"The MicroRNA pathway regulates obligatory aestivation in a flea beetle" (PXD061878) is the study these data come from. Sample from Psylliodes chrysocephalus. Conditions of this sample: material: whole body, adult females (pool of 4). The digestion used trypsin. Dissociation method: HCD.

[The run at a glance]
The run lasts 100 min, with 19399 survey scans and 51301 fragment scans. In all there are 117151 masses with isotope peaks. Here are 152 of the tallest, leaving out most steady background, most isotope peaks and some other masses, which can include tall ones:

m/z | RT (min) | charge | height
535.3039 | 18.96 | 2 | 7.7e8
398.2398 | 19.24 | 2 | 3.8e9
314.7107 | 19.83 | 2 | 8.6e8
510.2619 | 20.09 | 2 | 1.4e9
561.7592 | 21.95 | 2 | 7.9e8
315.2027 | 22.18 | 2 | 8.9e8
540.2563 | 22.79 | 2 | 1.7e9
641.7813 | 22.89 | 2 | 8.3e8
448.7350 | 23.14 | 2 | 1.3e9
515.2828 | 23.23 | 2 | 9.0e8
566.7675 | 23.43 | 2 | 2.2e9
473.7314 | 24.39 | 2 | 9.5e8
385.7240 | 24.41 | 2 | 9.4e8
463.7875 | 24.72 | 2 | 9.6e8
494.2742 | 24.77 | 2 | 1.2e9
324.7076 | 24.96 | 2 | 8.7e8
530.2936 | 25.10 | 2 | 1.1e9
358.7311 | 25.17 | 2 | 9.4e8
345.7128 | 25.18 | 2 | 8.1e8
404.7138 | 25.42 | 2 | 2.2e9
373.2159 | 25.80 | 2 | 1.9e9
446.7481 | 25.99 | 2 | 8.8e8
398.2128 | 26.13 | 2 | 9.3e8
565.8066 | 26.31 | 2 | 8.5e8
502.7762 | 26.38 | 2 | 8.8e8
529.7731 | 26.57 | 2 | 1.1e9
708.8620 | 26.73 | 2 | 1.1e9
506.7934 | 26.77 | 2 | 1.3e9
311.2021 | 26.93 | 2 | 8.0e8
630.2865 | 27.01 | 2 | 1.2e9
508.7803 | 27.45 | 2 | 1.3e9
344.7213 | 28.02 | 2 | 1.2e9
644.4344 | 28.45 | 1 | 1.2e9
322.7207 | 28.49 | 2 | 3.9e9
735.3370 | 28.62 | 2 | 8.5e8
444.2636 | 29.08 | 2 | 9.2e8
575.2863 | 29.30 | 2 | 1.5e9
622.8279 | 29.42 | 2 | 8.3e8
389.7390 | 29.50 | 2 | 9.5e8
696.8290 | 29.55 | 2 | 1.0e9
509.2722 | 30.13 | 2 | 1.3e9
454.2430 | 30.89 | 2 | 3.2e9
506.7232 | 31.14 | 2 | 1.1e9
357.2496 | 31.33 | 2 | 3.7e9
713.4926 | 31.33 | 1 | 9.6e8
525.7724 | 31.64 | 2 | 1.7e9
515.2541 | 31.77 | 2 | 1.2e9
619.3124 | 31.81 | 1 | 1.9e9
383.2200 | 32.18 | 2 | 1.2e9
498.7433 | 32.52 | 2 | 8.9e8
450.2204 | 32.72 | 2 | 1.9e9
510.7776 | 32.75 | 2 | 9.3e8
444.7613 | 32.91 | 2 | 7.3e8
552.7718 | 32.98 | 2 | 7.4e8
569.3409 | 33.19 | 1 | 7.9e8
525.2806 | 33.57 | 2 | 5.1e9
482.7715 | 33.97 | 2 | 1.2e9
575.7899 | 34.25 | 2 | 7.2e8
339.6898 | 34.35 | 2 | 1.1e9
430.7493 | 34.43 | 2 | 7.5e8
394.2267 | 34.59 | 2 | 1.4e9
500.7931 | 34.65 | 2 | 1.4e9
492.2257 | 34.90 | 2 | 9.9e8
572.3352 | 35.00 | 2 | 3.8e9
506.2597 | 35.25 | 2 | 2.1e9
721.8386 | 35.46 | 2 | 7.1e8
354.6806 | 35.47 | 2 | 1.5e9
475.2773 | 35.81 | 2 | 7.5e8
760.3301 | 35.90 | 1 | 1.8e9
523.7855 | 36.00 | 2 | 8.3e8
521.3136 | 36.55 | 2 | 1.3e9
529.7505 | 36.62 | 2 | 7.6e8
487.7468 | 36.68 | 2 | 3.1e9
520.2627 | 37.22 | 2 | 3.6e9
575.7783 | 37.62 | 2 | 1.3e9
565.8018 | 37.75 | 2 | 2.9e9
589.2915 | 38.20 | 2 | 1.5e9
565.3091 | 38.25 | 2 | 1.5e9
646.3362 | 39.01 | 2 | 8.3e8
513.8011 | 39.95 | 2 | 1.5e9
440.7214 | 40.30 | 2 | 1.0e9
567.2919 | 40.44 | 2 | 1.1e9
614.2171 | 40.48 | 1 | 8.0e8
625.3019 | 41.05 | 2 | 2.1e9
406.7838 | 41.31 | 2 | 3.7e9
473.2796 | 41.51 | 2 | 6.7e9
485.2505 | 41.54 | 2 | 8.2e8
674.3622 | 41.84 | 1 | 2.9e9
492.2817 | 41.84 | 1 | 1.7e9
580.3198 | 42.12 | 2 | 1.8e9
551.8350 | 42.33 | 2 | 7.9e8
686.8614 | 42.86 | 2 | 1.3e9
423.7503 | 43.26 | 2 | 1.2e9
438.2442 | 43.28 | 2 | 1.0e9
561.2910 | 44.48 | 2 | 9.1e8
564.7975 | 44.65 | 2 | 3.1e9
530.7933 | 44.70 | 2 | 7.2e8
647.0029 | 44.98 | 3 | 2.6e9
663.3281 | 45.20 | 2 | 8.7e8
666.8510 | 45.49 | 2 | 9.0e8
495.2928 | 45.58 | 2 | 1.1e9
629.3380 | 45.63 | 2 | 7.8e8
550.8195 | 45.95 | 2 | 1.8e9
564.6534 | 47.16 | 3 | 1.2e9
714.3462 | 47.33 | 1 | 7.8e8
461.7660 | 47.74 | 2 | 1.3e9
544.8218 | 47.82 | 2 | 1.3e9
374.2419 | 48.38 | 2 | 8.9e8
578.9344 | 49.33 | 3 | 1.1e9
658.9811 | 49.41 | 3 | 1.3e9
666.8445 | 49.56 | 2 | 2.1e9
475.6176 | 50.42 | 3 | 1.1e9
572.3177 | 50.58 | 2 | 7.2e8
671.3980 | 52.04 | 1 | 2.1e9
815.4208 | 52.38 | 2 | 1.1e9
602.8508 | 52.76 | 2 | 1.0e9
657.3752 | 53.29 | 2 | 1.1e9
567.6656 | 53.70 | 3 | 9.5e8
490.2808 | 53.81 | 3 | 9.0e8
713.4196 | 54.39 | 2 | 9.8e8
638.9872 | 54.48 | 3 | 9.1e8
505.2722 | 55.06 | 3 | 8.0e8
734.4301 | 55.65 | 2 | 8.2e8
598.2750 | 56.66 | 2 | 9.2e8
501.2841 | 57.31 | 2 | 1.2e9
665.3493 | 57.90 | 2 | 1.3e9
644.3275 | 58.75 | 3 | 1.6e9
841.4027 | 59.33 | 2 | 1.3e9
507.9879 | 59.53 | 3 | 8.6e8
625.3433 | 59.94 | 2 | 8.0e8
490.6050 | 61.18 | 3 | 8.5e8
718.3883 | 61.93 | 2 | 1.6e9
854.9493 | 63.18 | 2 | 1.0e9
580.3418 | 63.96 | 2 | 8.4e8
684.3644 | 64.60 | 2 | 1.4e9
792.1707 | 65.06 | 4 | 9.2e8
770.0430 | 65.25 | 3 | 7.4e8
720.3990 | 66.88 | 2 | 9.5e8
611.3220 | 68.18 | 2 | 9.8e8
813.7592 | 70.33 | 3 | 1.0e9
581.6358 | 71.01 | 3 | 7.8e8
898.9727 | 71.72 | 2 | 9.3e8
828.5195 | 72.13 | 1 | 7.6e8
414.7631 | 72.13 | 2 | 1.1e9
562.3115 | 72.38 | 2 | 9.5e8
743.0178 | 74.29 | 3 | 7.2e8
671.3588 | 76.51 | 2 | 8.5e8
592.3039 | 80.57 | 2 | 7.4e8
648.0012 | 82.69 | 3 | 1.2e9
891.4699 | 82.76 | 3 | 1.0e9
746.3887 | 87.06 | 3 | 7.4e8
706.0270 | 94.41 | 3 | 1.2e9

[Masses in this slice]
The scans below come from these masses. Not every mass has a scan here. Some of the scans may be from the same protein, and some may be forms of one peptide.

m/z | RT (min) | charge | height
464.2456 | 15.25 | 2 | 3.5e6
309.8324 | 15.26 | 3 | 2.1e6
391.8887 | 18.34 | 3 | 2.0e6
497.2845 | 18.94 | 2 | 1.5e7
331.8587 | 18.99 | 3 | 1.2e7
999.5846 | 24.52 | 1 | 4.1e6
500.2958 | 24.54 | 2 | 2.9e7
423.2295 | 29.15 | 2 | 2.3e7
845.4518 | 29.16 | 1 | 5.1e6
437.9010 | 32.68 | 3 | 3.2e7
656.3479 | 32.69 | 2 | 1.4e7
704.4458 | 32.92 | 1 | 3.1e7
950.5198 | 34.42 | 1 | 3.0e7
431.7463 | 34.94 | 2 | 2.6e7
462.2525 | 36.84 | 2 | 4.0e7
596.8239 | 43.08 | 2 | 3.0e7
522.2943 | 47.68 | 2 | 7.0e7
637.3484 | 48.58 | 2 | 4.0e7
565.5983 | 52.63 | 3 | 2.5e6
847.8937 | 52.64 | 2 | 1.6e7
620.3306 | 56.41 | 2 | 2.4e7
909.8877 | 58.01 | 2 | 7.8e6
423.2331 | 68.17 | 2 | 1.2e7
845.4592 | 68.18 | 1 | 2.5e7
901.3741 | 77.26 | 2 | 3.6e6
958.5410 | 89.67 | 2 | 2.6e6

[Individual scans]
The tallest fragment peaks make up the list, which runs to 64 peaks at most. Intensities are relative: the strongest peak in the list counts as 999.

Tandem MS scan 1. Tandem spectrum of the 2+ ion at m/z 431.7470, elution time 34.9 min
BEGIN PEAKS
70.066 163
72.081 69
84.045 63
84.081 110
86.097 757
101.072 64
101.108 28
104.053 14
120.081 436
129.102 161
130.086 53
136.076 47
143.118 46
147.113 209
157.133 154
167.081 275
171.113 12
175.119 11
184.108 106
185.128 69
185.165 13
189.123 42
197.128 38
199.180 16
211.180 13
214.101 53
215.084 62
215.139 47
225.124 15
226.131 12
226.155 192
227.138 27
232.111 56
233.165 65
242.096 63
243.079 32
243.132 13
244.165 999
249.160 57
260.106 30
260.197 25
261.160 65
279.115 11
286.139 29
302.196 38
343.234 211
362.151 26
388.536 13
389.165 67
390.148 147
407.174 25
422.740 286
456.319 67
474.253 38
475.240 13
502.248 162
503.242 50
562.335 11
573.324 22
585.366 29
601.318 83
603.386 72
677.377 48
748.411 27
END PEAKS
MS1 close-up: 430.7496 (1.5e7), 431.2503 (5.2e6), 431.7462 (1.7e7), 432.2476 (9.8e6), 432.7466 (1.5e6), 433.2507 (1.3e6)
Fragment annotation:
- 70.07: immonium P
- 72.08: immonium V
- 84.05: immonium Q-NH3
- 84.08: immonium K-NH3
- 86.10: immonium L/I
- 101.07: a1
- 101.11: immonium K
- 104.05: immonium M
- 120.08: immonium F
- 129.10: y1-H2O
- 130.09: y1-NH3
- 147.11: y1
- 197.13: int. VP
- 226.16: y2-H2O
- 227.14: y2-NH3
- 232.11: a2
- 233.17: int. FL-CO
- 242.10: b2-H2O
- 243.08: b2-NH3
- 244.17: y2
- 260.11: b2
- 261.16: int. FL
- 279.12: int. MF
- 302.20: y5++
- 343.23: y3
- 389.17: b3-H2O
- 390.15: b3-NH3
- 407.17: b3
- 422.74: prec-H2O++
- 456.32: y4
- 502.25: b4-H2O
- 601.32: b5-H2O
- 603.39: y5
Matches: {"QMFLVPK": "99%"}
Source protein: DUF19 domain-containing protein (PSYICH_LOCUS6243, A0A9P0GD46)

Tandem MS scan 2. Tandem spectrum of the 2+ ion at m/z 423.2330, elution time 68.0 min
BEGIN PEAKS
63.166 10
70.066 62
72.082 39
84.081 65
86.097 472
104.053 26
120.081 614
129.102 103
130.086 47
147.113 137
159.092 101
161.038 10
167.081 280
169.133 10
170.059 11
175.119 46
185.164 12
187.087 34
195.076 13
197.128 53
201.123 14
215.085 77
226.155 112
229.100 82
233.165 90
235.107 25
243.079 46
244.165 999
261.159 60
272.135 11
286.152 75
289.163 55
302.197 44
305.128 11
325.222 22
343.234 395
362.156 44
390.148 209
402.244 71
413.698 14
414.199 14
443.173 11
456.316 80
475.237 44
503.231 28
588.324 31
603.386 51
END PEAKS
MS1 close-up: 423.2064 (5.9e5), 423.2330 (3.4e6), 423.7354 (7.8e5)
Relative to scan 1, the neutral mass is about 17.03 Da lighter. The peaks in common include scan 1's y1, y2, y3, y4, y5 and y5++. Moved by the same mass: scan 1's b2 to 243.08, b3 to 390.15.
Fragment annotation:
- 70.07: immonium P
- 72.08: immonium V
- 84.08: immonium K-NH3
- 86.10: immonium L/I
- 104.05: immonium M
- 120.08: immonium F
- 129.10: y1-H2O
- 130.09: y1-NH3
- 147.11: y1
- 169.13: int. VP-CO
- 197.13: int. VP
- 215.09: a2
- 226.16: y2-H2O
- 233.17: int. FL-CO
- 243.08: b2
- 244.17: y2
- 261.16: int. FL
- 302.20: y5++
- 325.22: y3-H2O
- 343.23: y3
- 362.16: a3
- 390.15: b3
- 456.32: y4
- 475.24: a4
- 503.23: b4
- 603.39: y5
Matches: {"[Gln->pyro-Glu]-QMFLVPK": "99%"}
Source protein: DUF19 domain-containing protein (PSYICH_LOCUS6243, A0A9P0GD46)

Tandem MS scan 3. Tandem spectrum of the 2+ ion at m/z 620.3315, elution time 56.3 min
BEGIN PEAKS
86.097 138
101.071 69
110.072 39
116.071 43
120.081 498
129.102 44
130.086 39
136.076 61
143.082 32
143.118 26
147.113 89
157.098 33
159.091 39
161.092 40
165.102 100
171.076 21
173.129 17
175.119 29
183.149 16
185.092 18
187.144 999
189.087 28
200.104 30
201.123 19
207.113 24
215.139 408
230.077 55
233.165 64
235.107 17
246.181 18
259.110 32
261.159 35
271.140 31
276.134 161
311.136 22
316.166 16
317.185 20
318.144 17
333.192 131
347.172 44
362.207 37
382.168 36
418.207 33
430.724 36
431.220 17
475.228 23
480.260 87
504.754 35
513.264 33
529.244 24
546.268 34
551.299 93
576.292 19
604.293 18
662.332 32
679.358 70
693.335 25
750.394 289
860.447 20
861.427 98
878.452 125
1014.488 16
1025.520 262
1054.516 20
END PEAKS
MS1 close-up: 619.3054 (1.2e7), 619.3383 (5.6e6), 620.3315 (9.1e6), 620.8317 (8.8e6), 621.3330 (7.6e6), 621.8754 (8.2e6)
Fragment annotation:
- 86.10: immonium L/I
- 101.07: immonium Q
- 120.08: immonium F
- 129.10: y1-H2O
- 130.09: y1-NH3
- 147.11: y1
- 159.09: immonium W
- 187.14: a2
- 200.10: int. QA
- 215.14: b2
- 233.17: int. LF-CO
- 261.16: int. LF
- 271.14: int. AQA
- 276.13: int. FQ
- 316.17: y2-NH3
- 333.19: y2
- 347.17: int. FQA
- 362.21: b3
- 418.21: int. AQAF
- 431.22: y7-NH3++
- 475.23: int. FQAQ
- 480.26: y3
- 504.75: y8-NH3++
- 513.26: y8++
- 551.30: y4
- 662.33: y5-NH3
- 679.36: y5
- 750.39: y6
- 861.43: y7-NH3
- 878.45: y7
- 1025.52: y8
Matches: {"TLFQAQAFWK": "99%"}
Source protein: GTP:AMP phosphotransferase, mitochondrial (Adk3, A0A9P0CI29)

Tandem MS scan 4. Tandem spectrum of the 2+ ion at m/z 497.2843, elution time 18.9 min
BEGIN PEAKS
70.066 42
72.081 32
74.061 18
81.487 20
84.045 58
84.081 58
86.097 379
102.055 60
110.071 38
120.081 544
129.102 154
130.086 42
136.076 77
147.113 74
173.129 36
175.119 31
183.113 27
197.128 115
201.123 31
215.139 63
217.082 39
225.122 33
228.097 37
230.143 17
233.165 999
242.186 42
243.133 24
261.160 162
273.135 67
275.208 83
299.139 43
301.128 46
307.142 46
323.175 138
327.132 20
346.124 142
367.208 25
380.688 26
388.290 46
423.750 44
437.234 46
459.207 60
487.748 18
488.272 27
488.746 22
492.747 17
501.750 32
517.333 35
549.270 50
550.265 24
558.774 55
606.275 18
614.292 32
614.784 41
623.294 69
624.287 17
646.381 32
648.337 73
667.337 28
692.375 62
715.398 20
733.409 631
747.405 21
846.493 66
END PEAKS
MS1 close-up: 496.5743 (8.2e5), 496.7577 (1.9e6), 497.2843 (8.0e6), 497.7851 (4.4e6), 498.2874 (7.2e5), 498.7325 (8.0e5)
Fragment annotation:
- 84.05: immonium E-H2O
- 84.08: immonium K-NH3
- 86.10: immonium L/I
- 102.06: immonium E
- 120.08: immonium F
- 129.10: y1-H2O
- 130.09: y1-NH3
- 147.11: y1
- 173.13: int. IS-CO
- 183.11: int. IS-H2O
- 201.12: int. IS
- 215.14: int. EL-CO
- 217.08: int. SE
- 225.12: int. EL-H2O
- 233.17: a2
- 242.19: int. LK
- 243.13: int. EL
- 261.16: b2
- 275.21: y2
- 346.12: int. SEE
- 367.21: y6++
- 388.29: y3
- 423.75: y7++
- 459.21: int. ISEE
- 517.33: y4
- 606.28: b5
- 646.38: y5
- 715.40: y6-H2O
- 733.41: y6
- 846.49: y7
Matches: {"FISEELKK": "99%"}
Source protein: GTP:AMP phosphotransferase, mitochondrial (Adk3, A0A9P0CI29)

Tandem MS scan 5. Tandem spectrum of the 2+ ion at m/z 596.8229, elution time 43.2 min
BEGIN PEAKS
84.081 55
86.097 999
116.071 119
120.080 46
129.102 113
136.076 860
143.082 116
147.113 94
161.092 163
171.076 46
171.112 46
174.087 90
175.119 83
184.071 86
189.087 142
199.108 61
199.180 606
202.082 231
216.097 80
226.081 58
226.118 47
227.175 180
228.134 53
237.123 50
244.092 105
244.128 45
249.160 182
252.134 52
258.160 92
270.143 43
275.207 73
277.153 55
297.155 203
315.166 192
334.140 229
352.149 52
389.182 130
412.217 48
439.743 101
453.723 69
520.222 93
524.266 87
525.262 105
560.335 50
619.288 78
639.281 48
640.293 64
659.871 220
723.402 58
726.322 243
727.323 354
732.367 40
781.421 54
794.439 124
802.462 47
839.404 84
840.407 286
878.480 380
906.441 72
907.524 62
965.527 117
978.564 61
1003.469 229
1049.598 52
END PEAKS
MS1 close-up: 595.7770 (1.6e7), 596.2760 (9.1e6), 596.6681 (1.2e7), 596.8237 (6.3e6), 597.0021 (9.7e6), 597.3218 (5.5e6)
Fragment annotation:
- 84.08: immonium K-NH3
- 86.10: immonium L/I
- 129.10: y1-H2O
- 136.08: immonium Y
- 147.11: y1
- 174.09: a2
- 184.07: b2-H2O
- 202.08: b2
- 297.16: b3-H2O
- 315.17: b3
- 389.18: int. PYQ
- 412.22: b4
- 439.74: y7++
- 520.22: int. PYQM
- 619.29: int. PYQMV
- 781.42: y6
- 878.48: y7
Matches: {"NSIPYQMVLK": "90%"}
Source protein: DUF19 domain-containing protein (PSYICH_LOCUS6243, A0A9P0GD46)

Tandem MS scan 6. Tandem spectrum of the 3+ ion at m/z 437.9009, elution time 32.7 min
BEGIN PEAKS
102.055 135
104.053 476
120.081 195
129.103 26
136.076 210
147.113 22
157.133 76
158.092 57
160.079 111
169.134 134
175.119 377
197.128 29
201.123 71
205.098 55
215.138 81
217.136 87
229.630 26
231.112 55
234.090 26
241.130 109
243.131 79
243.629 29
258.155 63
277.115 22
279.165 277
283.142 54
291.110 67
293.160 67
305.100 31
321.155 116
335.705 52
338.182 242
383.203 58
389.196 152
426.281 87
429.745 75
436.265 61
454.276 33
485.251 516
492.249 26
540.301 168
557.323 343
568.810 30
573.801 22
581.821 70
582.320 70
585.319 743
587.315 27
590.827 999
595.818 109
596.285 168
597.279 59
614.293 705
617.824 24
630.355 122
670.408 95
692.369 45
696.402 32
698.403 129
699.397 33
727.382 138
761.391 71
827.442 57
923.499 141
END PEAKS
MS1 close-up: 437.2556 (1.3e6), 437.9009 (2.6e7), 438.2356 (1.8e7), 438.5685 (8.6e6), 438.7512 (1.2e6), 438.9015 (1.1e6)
Fragment annotation:
- 102.06: immonium E
- 104.05: immonium M
- 120.08: immonium F
- 136.08: immonium Y
- 158.09: y1-NH3
- 169.13: int. PV-CO
- 175.12: y1
- 197.13: int. PV
- 205.10: a2
- 243.13: y3++
- 243.63: b4++
- 258.16: int. TR
- 293.16: b5++
- 321.16: y2-NH3
- 338.18: y2
- 389.20: b3
- 454.28: int. TRPV
- 485.25: y3
- 540.30: y8++
- 557.32: a5
- 581.82: y9-H2O++
- 582.32: y9-NH3++
- 585.32: b5
- 590.83: y9++
- 596.29: y4-H2O
- 614.29: y4
- 670.41: a6
- 698.40: b6
- 727.38: y5
- 827.44: b7
- 923.50: y7
Matches: {"MTRPVIEFYR": "99%"}
Source protein: GTP:AMP phosphotransferase, mitochondrial (Adk3, A0A9P0CI29)

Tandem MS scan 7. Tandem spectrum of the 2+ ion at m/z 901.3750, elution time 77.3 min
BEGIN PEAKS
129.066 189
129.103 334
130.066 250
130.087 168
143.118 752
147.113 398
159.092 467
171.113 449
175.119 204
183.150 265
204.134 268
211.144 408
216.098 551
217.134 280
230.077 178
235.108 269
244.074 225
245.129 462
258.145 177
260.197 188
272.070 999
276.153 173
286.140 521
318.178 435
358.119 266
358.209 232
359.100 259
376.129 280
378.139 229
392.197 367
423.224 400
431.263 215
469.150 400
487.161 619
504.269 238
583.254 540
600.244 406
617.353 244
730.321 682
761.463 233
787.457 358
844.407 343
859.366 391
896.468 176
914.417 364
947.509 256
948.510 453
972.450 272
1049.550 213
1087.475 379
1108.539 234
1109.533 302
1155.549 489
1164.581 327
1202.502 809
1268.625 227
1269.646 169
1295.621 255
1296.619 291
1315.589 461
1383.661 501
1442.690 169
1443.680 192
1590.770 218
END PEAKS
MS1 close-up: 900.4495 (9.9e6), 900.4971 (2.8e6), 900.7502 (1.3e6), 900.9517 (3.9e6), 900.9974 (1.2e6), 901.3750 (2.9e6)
Fragment annotation:
- 129.10: y1-H2O
- 130.09: y1-NH3
- 147.11: y1
- 244.07: a2
- 258.15: y2-H2O
- 272.07: b2
- 276.15: y2
- 358.12: int. C[Carbamidomethyl]SQ-H2O
- 359.10: b3
- 376.13: int. C[Carbamidomethyl]SQ
- 423.22: y3
- 469.15: b4-H2O
- 487.16: b4
- 583.25: y4
- 600.24: b5
- 730.32: y5
- 859.37: y6
- 972.45: y7
- 1087.48: y8
- 1202.50: y9
- 1315.59: y10
Matches: {"[Gln->pyro-Glu]-QC[Carbamidomethyl]SQLDDLEFC[Carbamidomethyl]FEK": "99%"}
Source protein: DUF19 domain-containing protein (PSYICH_LOCUS6243, A0A9P0GD46)

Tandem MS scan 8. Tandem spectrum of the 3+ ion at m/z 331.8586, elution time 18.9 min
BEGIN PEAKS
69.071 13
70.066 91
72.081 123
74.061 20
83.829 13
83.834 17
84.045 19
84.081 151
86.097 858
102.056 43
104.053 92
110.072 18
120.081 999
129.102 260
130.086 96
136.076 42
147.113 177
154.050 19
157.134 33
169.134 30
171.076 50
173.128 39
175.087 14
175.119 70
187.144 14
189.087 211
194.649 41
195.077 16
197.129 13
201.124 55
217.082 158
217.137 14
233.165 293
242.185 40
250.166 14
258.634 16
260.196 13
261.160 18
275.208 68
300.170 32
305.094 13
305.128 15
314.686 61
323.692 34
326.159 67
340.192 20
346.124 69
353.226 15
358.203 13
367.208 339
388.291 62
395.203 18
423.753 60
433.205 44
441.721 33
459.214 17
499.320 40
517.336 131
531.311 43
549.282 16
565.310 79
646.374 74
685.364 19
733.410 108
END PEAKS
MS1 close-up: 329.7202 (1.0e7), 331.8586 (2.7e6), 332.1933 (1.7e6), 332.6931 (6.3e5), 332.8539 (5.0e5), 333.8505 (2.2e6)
Same neutral mass as scan 4, in a different charge state and at about the same time. Recurring here: that scan's y1, y2, y3, y4, y5, y6, y6++ and y7++.
Fragment annotation:
- 74.06: y1++
- 84.05: immonium E-H2O
- 84.08: immonium K-NH3
- 86.10: immonium L/I
- 102.06: immonium E
- 120.08: immonium F
- 129.10: y1-H2O
- 130.09: y1-NH3
- 147.11: y1
- 173.13: int. IS-CO
- 189.09: int. SE-CO
- 194.65: y3++
- 201.12: int. IS
- 217.08: int. SE
- 233.17: a2
- 242.19: int. LK
- 250.17: y4-H2O++
- 261.16: b2
- 275.21: y2
- 314.69: y5-H2O++
- 323.69: y5++
- 346.12: int. SEE
- 358.20: y6-H2O++
- 367.21: y6++
- 388.29: y3
- 423.75: y7++
- 499.32: y4-H2O
- 517.34: y4
- 646.37: y5
- 733.41: y6
Matches: {"FISEELKK": "99%"}
Source protein: GTP:AMP phosphotransferase, mitochondrial (Adk3, A0A9P0CI29)

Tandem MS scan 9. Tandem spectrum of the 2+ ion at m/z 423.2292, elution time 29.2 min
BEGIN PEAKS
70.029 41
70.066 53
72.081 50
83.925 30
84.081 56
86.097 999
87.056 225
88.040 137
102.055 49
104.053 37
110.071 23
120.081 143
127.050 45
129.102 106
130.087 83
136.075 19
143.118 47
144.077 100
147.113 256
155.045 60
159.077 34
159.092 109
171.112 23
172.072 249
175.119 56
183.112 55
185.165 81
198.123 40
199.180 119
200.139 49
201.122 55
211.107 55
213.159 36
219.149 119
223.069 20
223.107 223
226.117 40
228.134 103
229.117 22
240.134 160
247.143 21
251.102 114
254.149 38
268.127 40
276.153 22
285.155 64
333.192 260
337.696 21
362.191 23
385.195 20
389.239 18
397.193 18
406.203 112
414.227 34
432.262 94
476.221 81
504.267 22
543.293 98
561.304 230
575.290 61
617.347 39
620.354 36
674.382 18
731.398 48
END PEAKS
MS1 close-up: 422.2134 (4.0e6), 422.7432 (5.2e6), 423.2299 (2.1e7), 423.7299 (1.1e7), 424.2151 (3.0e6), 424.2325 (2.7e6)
Fragment annotation:
- 72.08: immonium V
- 84.08: immonium K-NH3
- 86.10: immonium L/I
- 87.06: a1
- 102.06: immonium E
- 129.10: y1-H2O
- 130.09: y1-NH3
- 143.12: int. GI-CO
- 144.08: a2
- 147.11: y1
- 155.05: b2-NH3
- 159.09: immonium W
- 171.11: int. GI
- 172.07: b2
- 201.12: int. EV-CO
- 211.11: int. EV-H2O
- 229.12: int. EV
- 268.13: b3-NH3
- 285.16: b3
- 333.19: y2
- 337.70: y5++
- 414.23: prec-H2O++
- 432.26: y3
- 543.29: y4-H2O
- 561.30: y4
- 674.38: y5
- 731.40: y6
Matches: {"NGIEVWK": "99%"}
Source protein: DUF19 domain-containing protein (PSYICH_LOCUS6243, A0A9P0GD46)

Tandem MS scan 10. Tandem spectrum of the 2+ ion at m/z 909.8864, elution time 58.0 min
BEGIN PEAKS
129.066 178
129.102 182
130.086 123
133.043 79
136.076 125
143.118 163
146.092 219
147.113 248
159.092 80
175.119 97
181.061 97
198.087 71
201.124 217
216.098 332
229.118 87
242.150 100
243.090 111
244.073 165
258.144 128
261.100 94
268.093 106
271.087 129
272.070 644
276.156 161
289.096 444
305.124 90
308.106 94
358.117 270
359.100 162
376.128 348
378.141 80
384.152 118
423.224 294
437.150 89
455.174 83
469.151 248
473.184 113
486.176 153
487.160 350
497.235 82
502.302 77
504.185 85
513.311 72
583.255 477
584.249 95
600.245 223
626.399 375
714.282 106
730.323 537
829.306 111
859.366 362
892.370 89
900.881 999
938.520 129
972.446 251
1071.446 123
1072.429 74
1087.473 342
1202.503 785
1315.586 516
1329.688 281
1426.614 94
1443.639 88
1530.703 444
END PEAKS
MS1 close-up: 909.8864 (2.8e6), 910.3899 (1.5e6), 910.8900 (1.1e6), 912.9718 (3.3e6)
Against scan 7, the neutral mass is about 17.02 Da heavier. Shared peaks include that scan's y3, y4, y5, y6, y7, y8, y9 and y10. Shifted by that mass: that scan's b2 to 289.10, b3 to 376.13, b4 to 504.19.
Fragment annotation:
- 129.10: y1-H2O
- 130.09: y1-NH3
- 133.04: immonium C(cam)
- 147.11: y1
- 198.09: int. SQ-H2O
- 201.12: int. LD-CO
- 216.10: int. SQ
- 229.12: int. LD
- 242.15: int. QL
- 258.14: y2-H2O
- 261.10: a2
- 271.09: b2-H2O
- 272.07: b2-NH3
- 276.16: y2
- 289.10: b2
- 308.11: int. FC[Carbamidomethyl]
- 358.12: b3-H2O
- 359.10: b3-NH3
- 376.13: b3
- 423.22: y3
- 437.15: int. EFC[Carbamidomethyl]
- 455.17: int. FC[Carbamidomethyl]F
- 473.18: int. DDLE
- 486.18: b4-H2O
- 487.16: b4-NH3
- 504.19: b4
- 583.26: y4
- 600.25: b5-NH3
- 714.28: b6-H2O
- 730.32: y5
- 859.37: y6
- 900.88: prec-H2O++
- 972.45: y7
- 1071.45: b9-H2O
- 1072.43: b9-NH3
- 1087.47: y8
- 1202.50: y9
- 1315.59: y10
- 1426.61: y11-NH3
- 1443.64: y11
Matches: {"QC[Carbamidomethyl]SQLDDLEFC[Carbamidomethyl]FEK": "99%"}
Source protein: DUF19 domain-containing protein (PSYICH_LOCUS6243, A0A9P0GD46)

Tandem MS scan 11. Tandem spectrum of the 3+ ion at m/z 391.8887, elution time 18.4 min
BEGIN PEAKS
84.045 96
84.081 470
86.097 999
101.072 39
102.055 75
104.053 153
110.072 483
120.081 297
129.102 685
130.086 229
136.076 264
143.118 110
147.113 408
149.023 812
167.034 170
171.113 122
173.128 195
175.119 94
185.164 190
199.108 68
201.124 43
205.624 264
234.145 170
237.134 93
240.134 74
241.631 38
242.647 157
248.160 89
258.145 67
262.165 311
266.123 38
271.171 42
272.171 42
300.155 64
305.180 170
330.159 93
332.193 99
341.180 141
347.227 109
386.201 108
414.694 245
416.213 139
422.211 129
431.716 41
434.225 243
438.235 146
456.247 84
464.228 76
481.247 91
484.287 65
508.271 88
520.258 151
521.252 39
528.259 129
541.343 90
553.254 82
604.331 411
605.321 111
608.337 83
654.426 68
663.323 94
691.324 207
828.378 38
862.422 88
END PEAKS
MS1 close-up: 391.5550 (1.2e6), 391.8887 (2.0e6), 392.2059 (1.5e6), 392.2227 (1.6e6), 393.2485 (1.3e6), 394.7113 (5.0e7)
Fragment annotation:
- 84.05: immonium E-H2O
- 84.08: immonium K-NH3
- 86.10: immonium L/I
- 102.06: a1
- 129.10: y1-H2O
- 130.09: y1-NH3
- 147.11: y1
- 234.15: y2
- 240.13: b2-H2O
- 258.15: b2
- 300.16: int. GLE
- 305.18: y3
- 341.18: b3-H2O
- 416.21: y4-H2O
- 434.23: y4
- 438.24: b4-H2O
- 456.25: b4
- 604.33: y6
- 608.34: b6-H2O
Matches: {"EKTPIGLEASK picked at isotope +1": "99%"}
Source protein: GTP:AMP phosphotransferase, mitochondrial (Adk3, A0A9P0CI29)

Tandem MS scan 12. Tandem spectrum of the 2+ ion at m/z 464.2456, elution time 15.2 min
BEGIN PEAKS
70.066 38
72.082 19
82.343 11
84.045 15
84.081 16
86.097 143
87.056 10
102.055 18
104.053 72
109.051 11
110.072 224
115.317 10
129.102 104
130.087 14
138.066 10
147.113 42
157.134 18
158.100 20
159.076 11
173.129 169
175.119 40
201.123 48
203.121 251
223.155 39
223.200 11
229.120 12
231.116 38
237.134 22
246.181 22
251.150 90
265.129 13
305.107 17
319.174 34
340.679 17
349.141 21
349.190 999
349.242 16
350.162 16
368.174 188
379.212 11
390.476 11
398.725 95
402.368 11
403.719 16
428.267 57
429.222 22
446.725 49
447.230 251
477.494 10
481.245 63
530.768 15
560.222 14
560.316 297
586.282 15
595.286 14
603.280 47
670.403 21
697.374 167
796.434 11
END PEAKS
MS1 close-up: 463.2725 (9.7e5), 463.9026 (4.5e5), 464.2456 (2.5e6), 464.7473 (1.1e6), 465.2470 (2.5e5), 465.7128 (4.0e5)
Fragment annotation:
- 72.08: immonium V
- 84.05: immonium Q-NH3
- 86.10: immonium L/I
- 104.05: immonium M
- 110.07: immonium H
- 175.12: y1
- 203.12: a2
- 223.16: int. HL-CO
- 231.12: b2
- 237.13: int. VH
- 251.15: int. HL
- 319.17: y3
- 340.68: y6-NH3++
- 349.19: y6++
- 350.16: b3-H2O
- 368.17: b3
- 398.73: y7++
- 429.22: y4-H2O
- 447.23: y4
- 560.32: y5
- 697.37: y6
Matches: {"MVHLQSGR": "99%"}
Source protein: GTP:AMP phosphotransferase, mitochondrial (Adk3, A0A9P0CI29)

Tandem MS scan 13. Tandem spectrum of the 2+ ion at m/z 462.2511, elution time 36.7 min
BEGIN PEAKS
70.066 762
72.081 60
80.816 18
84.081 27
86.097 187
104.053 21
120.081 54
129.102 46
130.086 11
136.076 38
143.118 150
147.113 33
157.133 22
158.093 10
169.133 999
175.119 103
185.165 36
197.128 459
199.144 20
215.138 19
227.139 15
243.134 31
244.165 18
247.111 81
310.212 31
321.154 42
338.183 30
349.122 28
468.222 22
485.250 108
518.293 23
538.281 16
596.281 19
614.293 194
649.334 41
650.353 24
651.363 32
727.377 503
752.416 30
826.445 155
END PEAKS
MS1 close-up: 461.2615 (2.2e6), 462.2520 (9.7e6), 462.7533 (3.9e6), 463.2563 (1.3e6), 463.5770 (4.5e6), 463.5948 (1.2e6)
Against scan 6, this peptide measures about 388.19 Da lighter. Shared peaks include scan 6's y1, y2, y3, y4 and y5. Moved by the same mass: that scan's b5 to 197.13 (b2 here), b6 to 310.21 (b3 here).
Fragment annotation:
- 70.07: immonium P
- 72.08: immonium V
- 86.10: immonium L/I
- 120.08: immonium F
- 136.08: immonium Y
- 158.09: y1-NH3
- 169.13: a2
- 175.12: y1
- 197.13: b2
- 215.14: int. IE-CO
- 243.13: int. IE
- 310.21: b3
- 321.15: y2-NH3
- 338.18: y2
- 468.22: y3-NH3
- 485.25: y3
- 596.28: y4-H2O
- 614.29: y4
- 727.38: y5
- 826.45: y6
Matches: {"PVIEFYR": "99%"}
Source protein: GTP:AMP phosphotransferase, mitochondrial (Adk3, A0A9P0CI29)

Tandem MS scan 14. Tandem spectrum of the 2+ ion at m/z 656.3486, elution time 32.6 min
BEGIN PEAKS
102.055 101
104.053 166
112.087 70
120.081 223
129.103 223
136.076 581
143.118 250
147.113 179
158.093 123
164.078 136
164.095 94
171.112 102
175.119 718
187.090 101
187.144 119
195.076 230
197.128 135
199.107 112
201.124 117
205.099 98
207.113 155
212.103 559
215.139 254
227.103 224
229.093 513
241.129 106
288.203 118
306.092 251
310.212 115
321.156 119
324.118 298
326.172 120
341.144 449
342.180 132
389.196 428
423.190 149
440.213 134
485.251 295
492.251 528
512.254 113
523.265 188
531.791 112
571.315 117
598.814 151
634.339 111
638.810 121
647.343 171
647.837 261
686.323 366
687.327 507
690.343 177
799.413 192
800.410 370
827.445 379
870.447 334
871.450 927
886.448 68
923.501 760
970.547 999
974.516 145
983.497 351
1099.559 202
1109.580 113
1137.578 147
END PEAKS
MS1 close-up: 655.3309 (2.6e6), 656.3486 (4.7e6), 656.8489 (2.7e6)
Same neutral mass as scan 6, in a different charge state and at about the same time. Shared peaks include scan 6's b3, b7, y1, y3 and y7.
Fragment annotation:
- 102.06: immonium E
- 104.05: immonium M
- 112.09: immonium R-NH3
- 120.08: immonium F
- 136.08: immonium Y
- 158.09: y1-NH3
- 175.12: y1
- 205.10: a2
- 310.21: int. PVI
- 321.16: y2-NH3
- 389.20: b3
- 485.25: y3
- 531.79: y8-NH3++
- 647.34: prec-H2O++
- 647.84: prec-NH3++
- 827.45: b7
- 923.50: y7
- 974.52: b8
- 1109.58: a9
- 1137.58: b9
Matches: {"MTRPVIEFYR": "90%"}
Source protein: GTP:AMP phosphotransferase, mitochondrial (Adk3, A0A9P0CI29)
Probably mixed in: NPEVAIYYANR (2+), giving b2 212.10, b3 341.14, b4 440.21, y4 523.27, y5 686.32, y6 799.41, y7 870.45

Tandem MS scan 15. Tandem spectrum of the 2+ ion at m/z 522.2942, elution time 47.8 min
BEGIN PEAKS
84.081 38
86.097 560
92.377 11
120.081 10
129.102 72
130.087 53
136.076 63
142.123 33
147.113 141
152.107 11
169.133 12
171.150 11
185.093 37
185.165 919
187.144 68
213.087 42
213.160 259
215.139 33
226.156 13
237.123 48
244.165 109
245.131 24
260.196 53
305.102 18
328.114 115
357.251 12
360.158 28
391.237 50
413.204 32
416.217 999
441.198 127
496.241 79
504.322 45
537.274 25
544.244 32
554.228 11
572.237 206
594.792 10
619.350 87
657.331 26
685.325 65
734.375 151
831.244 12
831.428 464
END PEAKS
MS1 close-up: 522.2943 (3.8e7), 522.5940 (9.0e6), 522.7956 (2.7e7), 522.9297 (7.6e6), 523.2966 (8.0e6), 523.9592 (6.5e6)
Fragment annotation:
- 84.08: immonium K-NH3
- 86.10: immonium L/I
- 129.10: y1-H2O
- 130.09: y1-NH3
- 147.11: y1
- 185.09: int. PD-CO
- 185.17: a2
- 213.09: int. PD
- 213.16: b2
- 245.13: int. LM
- 260.20: y2
- 328.11: int. PDD
- 360.16: int. DLM
- 391.24: y3
- 416.22: y7++
- 441.20: int. PDDL
- 504.32: y4
- 572.24: int. PDDLM
- 619.35: y5
- 685.33: int. PDDLMI
- 734.38: y6
- 831.43: y7
Matches: {"LVPDDLMIK": "99%"}
Source protein: GTP:AMP phosphotransferase, mitochondrial (Adk3, A0A9P0CI29)

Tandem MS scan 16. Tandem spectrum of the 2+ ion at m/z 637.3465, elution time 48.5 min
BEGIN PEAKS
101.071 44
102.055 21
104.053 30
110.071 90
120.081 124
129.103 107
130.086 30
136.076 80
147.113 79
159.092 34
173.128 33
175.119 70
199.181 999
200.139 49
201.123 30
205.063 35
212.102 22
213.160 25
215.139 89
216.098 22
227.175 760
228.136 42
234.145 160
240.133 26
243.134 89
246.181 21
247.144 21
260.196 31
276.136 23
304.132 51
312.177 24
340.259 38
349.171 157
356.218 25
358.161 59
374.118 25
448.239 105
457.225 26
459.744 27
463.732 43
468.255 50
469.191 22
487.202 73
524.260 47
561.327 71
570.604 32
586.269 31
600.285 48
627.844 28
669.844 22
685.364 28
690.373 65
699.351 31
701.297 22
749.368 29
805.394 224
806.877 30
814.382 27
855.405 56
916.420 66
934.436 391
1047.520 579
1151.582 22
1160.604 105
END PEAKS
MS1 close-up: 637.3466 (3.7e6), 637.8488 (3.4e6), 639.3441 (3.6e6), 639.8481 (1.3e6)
Fragment annotation:
- 102.06: immonium E
- 129.10: y1-H2O
- 130.09: y1-NH3
- 147.11: y1
- 199.18: a2
- 213.16: int. LV
- 215.14: int. IE-CO
- 227.18: b2
- 234.15: y2
- 243.13: int. IE
- 340.26: b3
- 349.17: y3
- 356.22: int. LIE
- 358.16: int. IED
- 374.12: int. EDE
- 448.24: y4
- 487.20: int. IEDE
- 524.26: y9++
- 561.33: y5
- 690.37: y6
- 805.39: y7
- 916.42: y8-H2O
- 934.44: y8
- 1047.52: y9
- 1160.60: y10
Matches: {"ILIEDELVDSK": "99%"}
Source protein: DUF19 domain-containing protein (PSYICH_LOCUS6243, A0A9P0GD46)

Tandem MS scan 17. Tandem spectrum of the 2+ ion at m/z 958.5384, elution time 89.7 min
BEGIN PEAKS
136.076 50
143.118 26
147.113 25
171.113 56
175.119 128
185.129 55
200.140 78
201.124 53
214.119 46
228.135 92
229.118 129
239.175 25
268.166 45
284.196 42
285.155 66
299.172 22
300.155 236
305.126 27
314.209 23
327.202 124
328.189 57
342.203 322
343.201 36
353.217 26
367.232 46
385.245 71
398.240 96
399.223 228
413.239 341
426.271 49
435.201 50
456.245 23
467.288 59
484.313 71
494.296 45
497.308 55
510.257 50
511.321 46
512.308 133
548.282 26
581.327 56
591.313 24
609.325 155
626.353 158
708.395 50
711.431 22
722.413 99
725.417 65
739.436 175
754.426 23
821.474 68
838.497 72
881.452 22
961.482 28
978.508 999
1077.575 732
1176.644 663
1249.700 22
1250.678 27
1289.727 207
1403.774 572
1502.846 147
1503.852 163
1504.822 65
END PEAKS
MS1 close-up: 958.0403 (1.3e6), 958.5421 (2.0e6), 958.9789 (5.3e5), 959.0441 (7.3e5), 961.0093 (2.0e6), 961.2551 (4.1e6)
Fragment annotation:
- 143.12: int. AV-CO
- 171.11: int. AV
- 175.12: y1
- 185.13: int. LA
- 200.14: int. NL-CO
- 201.12: a2
- 214.12: int. VN
- 228.14: int. NL
- 229.12: b2
- 284.20: int. LAV
- 285.16: int. AVN
- 300.16: int. DLA
- 314.21: a3
- 327.20: int. VNL
- 342.20: b3
- 385.25: a4
- 398.24: int. LAVN
- 399.22: int. DLAV
- 413.24: b4
- 426.27: int. VNLV
- 435.20: y3
- 484.31: a5
- 494.30: b5-H2O
- 512.31: b5
- 548.28: y4
- 609.33: b6-NH3
- 626.35: b6
- 722.41: b7-NH3
- 739.44: b7
- 821.47: b8-NH3
- 838.50: b8
- 881.45: y7
- 961.48: y8-NH3
- 978.51: y8
- 1077.58: y9
- 1176.64: y10
- 1289.73: y11
- 1403.77: y12
- 1502.85: y13
- 1503.85: y13 iso1
Matches: {"LDLAVNLVVPFSVIMER picked at isotope +1": "99%"}
Source protein: GTP:AMP phosphotransferase, mitochondrial (Adk3, A0A9P0CI29)

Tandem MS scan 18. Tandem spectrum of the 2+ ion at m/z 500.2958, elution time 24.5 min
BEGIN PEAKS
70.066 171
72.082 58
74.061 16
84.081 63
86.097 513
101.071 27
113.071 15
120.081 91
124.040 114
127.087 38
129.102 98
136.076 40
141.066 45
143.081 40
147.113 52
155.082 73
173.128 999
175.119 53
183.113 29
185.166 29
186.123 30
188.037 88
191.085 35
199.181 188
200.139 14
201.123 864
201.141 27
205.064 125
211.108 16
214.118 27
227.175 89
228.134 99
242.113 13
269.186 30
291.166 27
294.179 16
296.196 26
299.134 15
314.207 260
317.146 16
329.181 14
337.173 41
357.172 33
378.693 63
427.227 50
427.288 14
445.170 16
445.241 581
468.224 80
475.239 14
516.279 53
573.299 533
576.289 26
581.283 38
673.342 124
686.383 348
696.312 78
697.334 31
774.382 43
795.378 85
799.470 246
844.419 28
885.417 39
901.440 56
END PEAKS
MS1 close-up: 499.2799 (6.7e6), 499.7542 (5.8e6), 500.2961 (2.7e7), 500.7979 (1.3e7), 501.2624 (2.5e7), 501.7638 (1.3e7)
Fragment annotation:
- 70.07: immonium P
- 72.08: immonium V
- 74.06: a1
- 84.08: immonium K-NH3
- 86.10: immonium L/I
- 127.09: int. PG-CO
- 129.10: y1-H2O
- 147.11: y1
- 155.08: int. PG
- 173.13: a2
- 183.11: b2-H2O
- 186.12: y2-H2O
- 199.18: int. IL-CO
- 201.12: b2
- 214.12: y5-H2O++
- 227.18: int. IL
- 242.11: int. PGS
- 291.17: y3
- 296.20: b3-H2O
- 299.13: int. PGSG
- 314.21: b3
- 427.23: y5-H2O
- 427.29: b4
- 445.24: y5
- 516.28: y6
- 573.30: y7
- 686.38: y8
- 799.47: y9
Matches: {"TVILGAPGSGK": "99%"}
Source protein: GTP:AMP phosphotransferase, mitochondrial (Adk3, A0A9P0CI29)
Probably mixed in: LNTPTGGWR (2+), giving y1 175.12, b2 228.13, b3 329.18, y4 475.24, y5 576.29, y6 673.34

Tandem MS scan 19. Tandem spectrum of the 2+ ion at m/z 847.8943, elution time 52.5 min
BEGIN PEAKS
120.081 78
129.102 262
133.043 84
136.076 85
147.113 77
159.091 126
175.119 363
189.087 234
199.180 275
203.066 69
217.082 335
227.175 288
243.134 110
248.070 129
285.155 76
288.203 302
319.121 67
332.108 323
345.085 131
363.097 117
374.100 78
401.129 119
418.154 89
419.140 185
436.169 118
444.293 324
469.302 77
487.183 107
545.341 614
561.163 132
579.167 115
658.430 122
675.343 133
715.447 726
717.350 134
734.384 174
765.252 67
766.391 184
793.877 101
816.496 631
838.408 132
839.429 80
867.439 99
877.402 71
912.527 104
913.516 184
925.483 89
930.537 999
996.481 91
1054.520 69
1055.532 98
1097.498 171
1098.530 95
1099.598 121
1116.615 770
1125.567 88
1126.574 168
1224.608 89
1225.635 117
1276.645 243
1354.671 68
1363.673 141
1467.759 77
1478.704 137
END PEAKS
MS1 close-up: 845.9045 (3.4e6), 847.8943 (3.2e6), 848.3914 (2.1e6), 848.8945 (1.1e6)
Fragment annotation:
- 133.04: immonium C(cam)
- 159.09: immonium W
- 175.12: y1
- 189.09: a2
- 203.07: int. DS
- 217.08: b2
- 248.07: int. SC[Carbamidomethyl]
- 288.20: y2
- 332.11: b3
- 345.09: int. DSC[Carbamidomethyl]-H2O
- 363.10: int. DSC[Carbamidomethyl]
- 401.13: b4-H2O
- 419.14: b4
- 444.29: y4
- 545.34: y5
- 561.16: b5-H2O
- 579.17: b5
- 658.43: y6
- 715.45: y7
- 765.25: b6
- 816.50: y8
- 912.53: y9-H2O
- 913.52: y9-NH3
- 930.54: y9
- 1099.60: y10-NH3
- 1116.62: y10
- 1276.65: y11
- 1363.67: y12
- 1478.70: y13
Matches: {"SEDSC[Carbamidomethyl]WNTGITGVLR": "99%"}
Source protein: DUF19 domain-containing protein (PSYICH_LOCUS6243, A0A9P0GD46)

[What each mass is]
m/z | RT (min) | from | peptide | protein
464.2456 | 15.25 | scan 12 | MVHLQSGR | Adk3
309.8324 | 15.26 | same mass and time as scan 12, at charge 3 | MVHLQSGR | Adk3
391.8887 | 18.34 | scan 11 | EKTPIGLEASK picked at isotope +1 | Adk3
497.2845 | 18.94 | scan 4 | FISEELKK | Adk3
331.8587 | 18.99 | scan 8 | FISEELKK | Adk3
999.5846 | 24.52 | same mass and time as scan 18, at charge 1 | TVILGAPGSGK | Adk3
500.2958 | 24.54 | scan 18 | TVILGAPGSGK | Adk3
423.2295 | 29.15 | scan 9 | NGIEVWK | DUF19 domain-containing protein (A0A9P0GD46)
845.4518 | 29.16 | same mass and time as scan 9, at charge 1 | NGIEVWK | DUF19 domain-containing protein (A0A9P0GD46)
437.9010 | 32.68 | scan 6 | MTRPVIEFYR | Adk3
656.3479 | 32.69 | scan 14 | MTRPVIEFYR | Adk3
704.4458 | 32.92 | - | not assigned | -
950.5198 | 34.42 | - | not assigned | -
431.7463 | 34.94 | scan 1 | QMFLVPK | DUF19 domain-containing protein (A0A9P0GD46)
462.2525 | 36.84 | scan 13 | PVIEFYR | Adk3
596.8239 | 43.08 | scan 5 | NSIPYQMVLK | DUF19 domain-containing protein (A0A9P0GD46)
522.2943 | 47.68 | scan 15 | LVPDDLMIK | Adk3
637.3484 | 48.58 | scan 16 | ILIEDELVDSK | DUF19 domain-containing protein (A0A9P0GD46)
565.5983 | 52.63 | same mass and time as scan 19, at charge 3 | SEDSC[Carbamidomethyl]WNTGITGVLR | DUF19 domain-containing protein (A0A9P0GD46)
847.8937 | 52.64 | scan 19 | SEDSC[Carbamidomethyl]WNTGITGVLR | DUF19 domain-containing protein (A0A9P0GD46)
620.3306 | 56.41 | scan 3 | TLFQAQAFWK | Adk3
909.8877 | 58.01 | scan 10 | QC[Carbamidomethyl]SQLDDLEFC[Carbamidomethyl]FEK | DUF19 domain-containing protein (A0A9P0GD46)
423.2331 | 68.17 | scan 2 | [Gln->pyro-Glu]-QMFLVPK | DUF19 domain-containing protein (A0A9P0GD46)
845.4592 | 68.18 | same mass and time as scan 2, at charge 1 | [Gln->pyro-Glu]-QMFLVPK | DUF19 domain-containing protein (A0A9P0GD46)
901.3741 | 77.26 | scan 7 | [Gln->pyro-Glu]-QC[Carbamidomethyl]SQLDDLEFC[Carbamidomethyl]FEK | DUF19 domain-containing protein (A0A9P0GD46)
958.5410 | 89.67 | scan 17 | LDLAVNLVVPFSVIMER picked at isotope +1 | Adk3

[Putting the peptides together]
- Scans 1, 2, 5, 7, 9, 10, 16 and 19: 6 peptides of DUF19 domain-containing protein (PSYICH_LOCUS6243, A0A9P0GD46). These scans cover residues 274-280, 358-368, 460-469, 498-504, 529-543 and 564-577 of its 607 residues.
- Scans 3, 4, 6, 8, 11, 12, 13, 14, 15, 17 and 18: 9 peptides of GTP:AMP phosphotransferase, mitochondrial (Adk3, A0A9P0CI29). These scans cover residues 7-17, 45-55, 62-78, 92-101, 105-121, 126-133 and 176-185 of its 219 residues.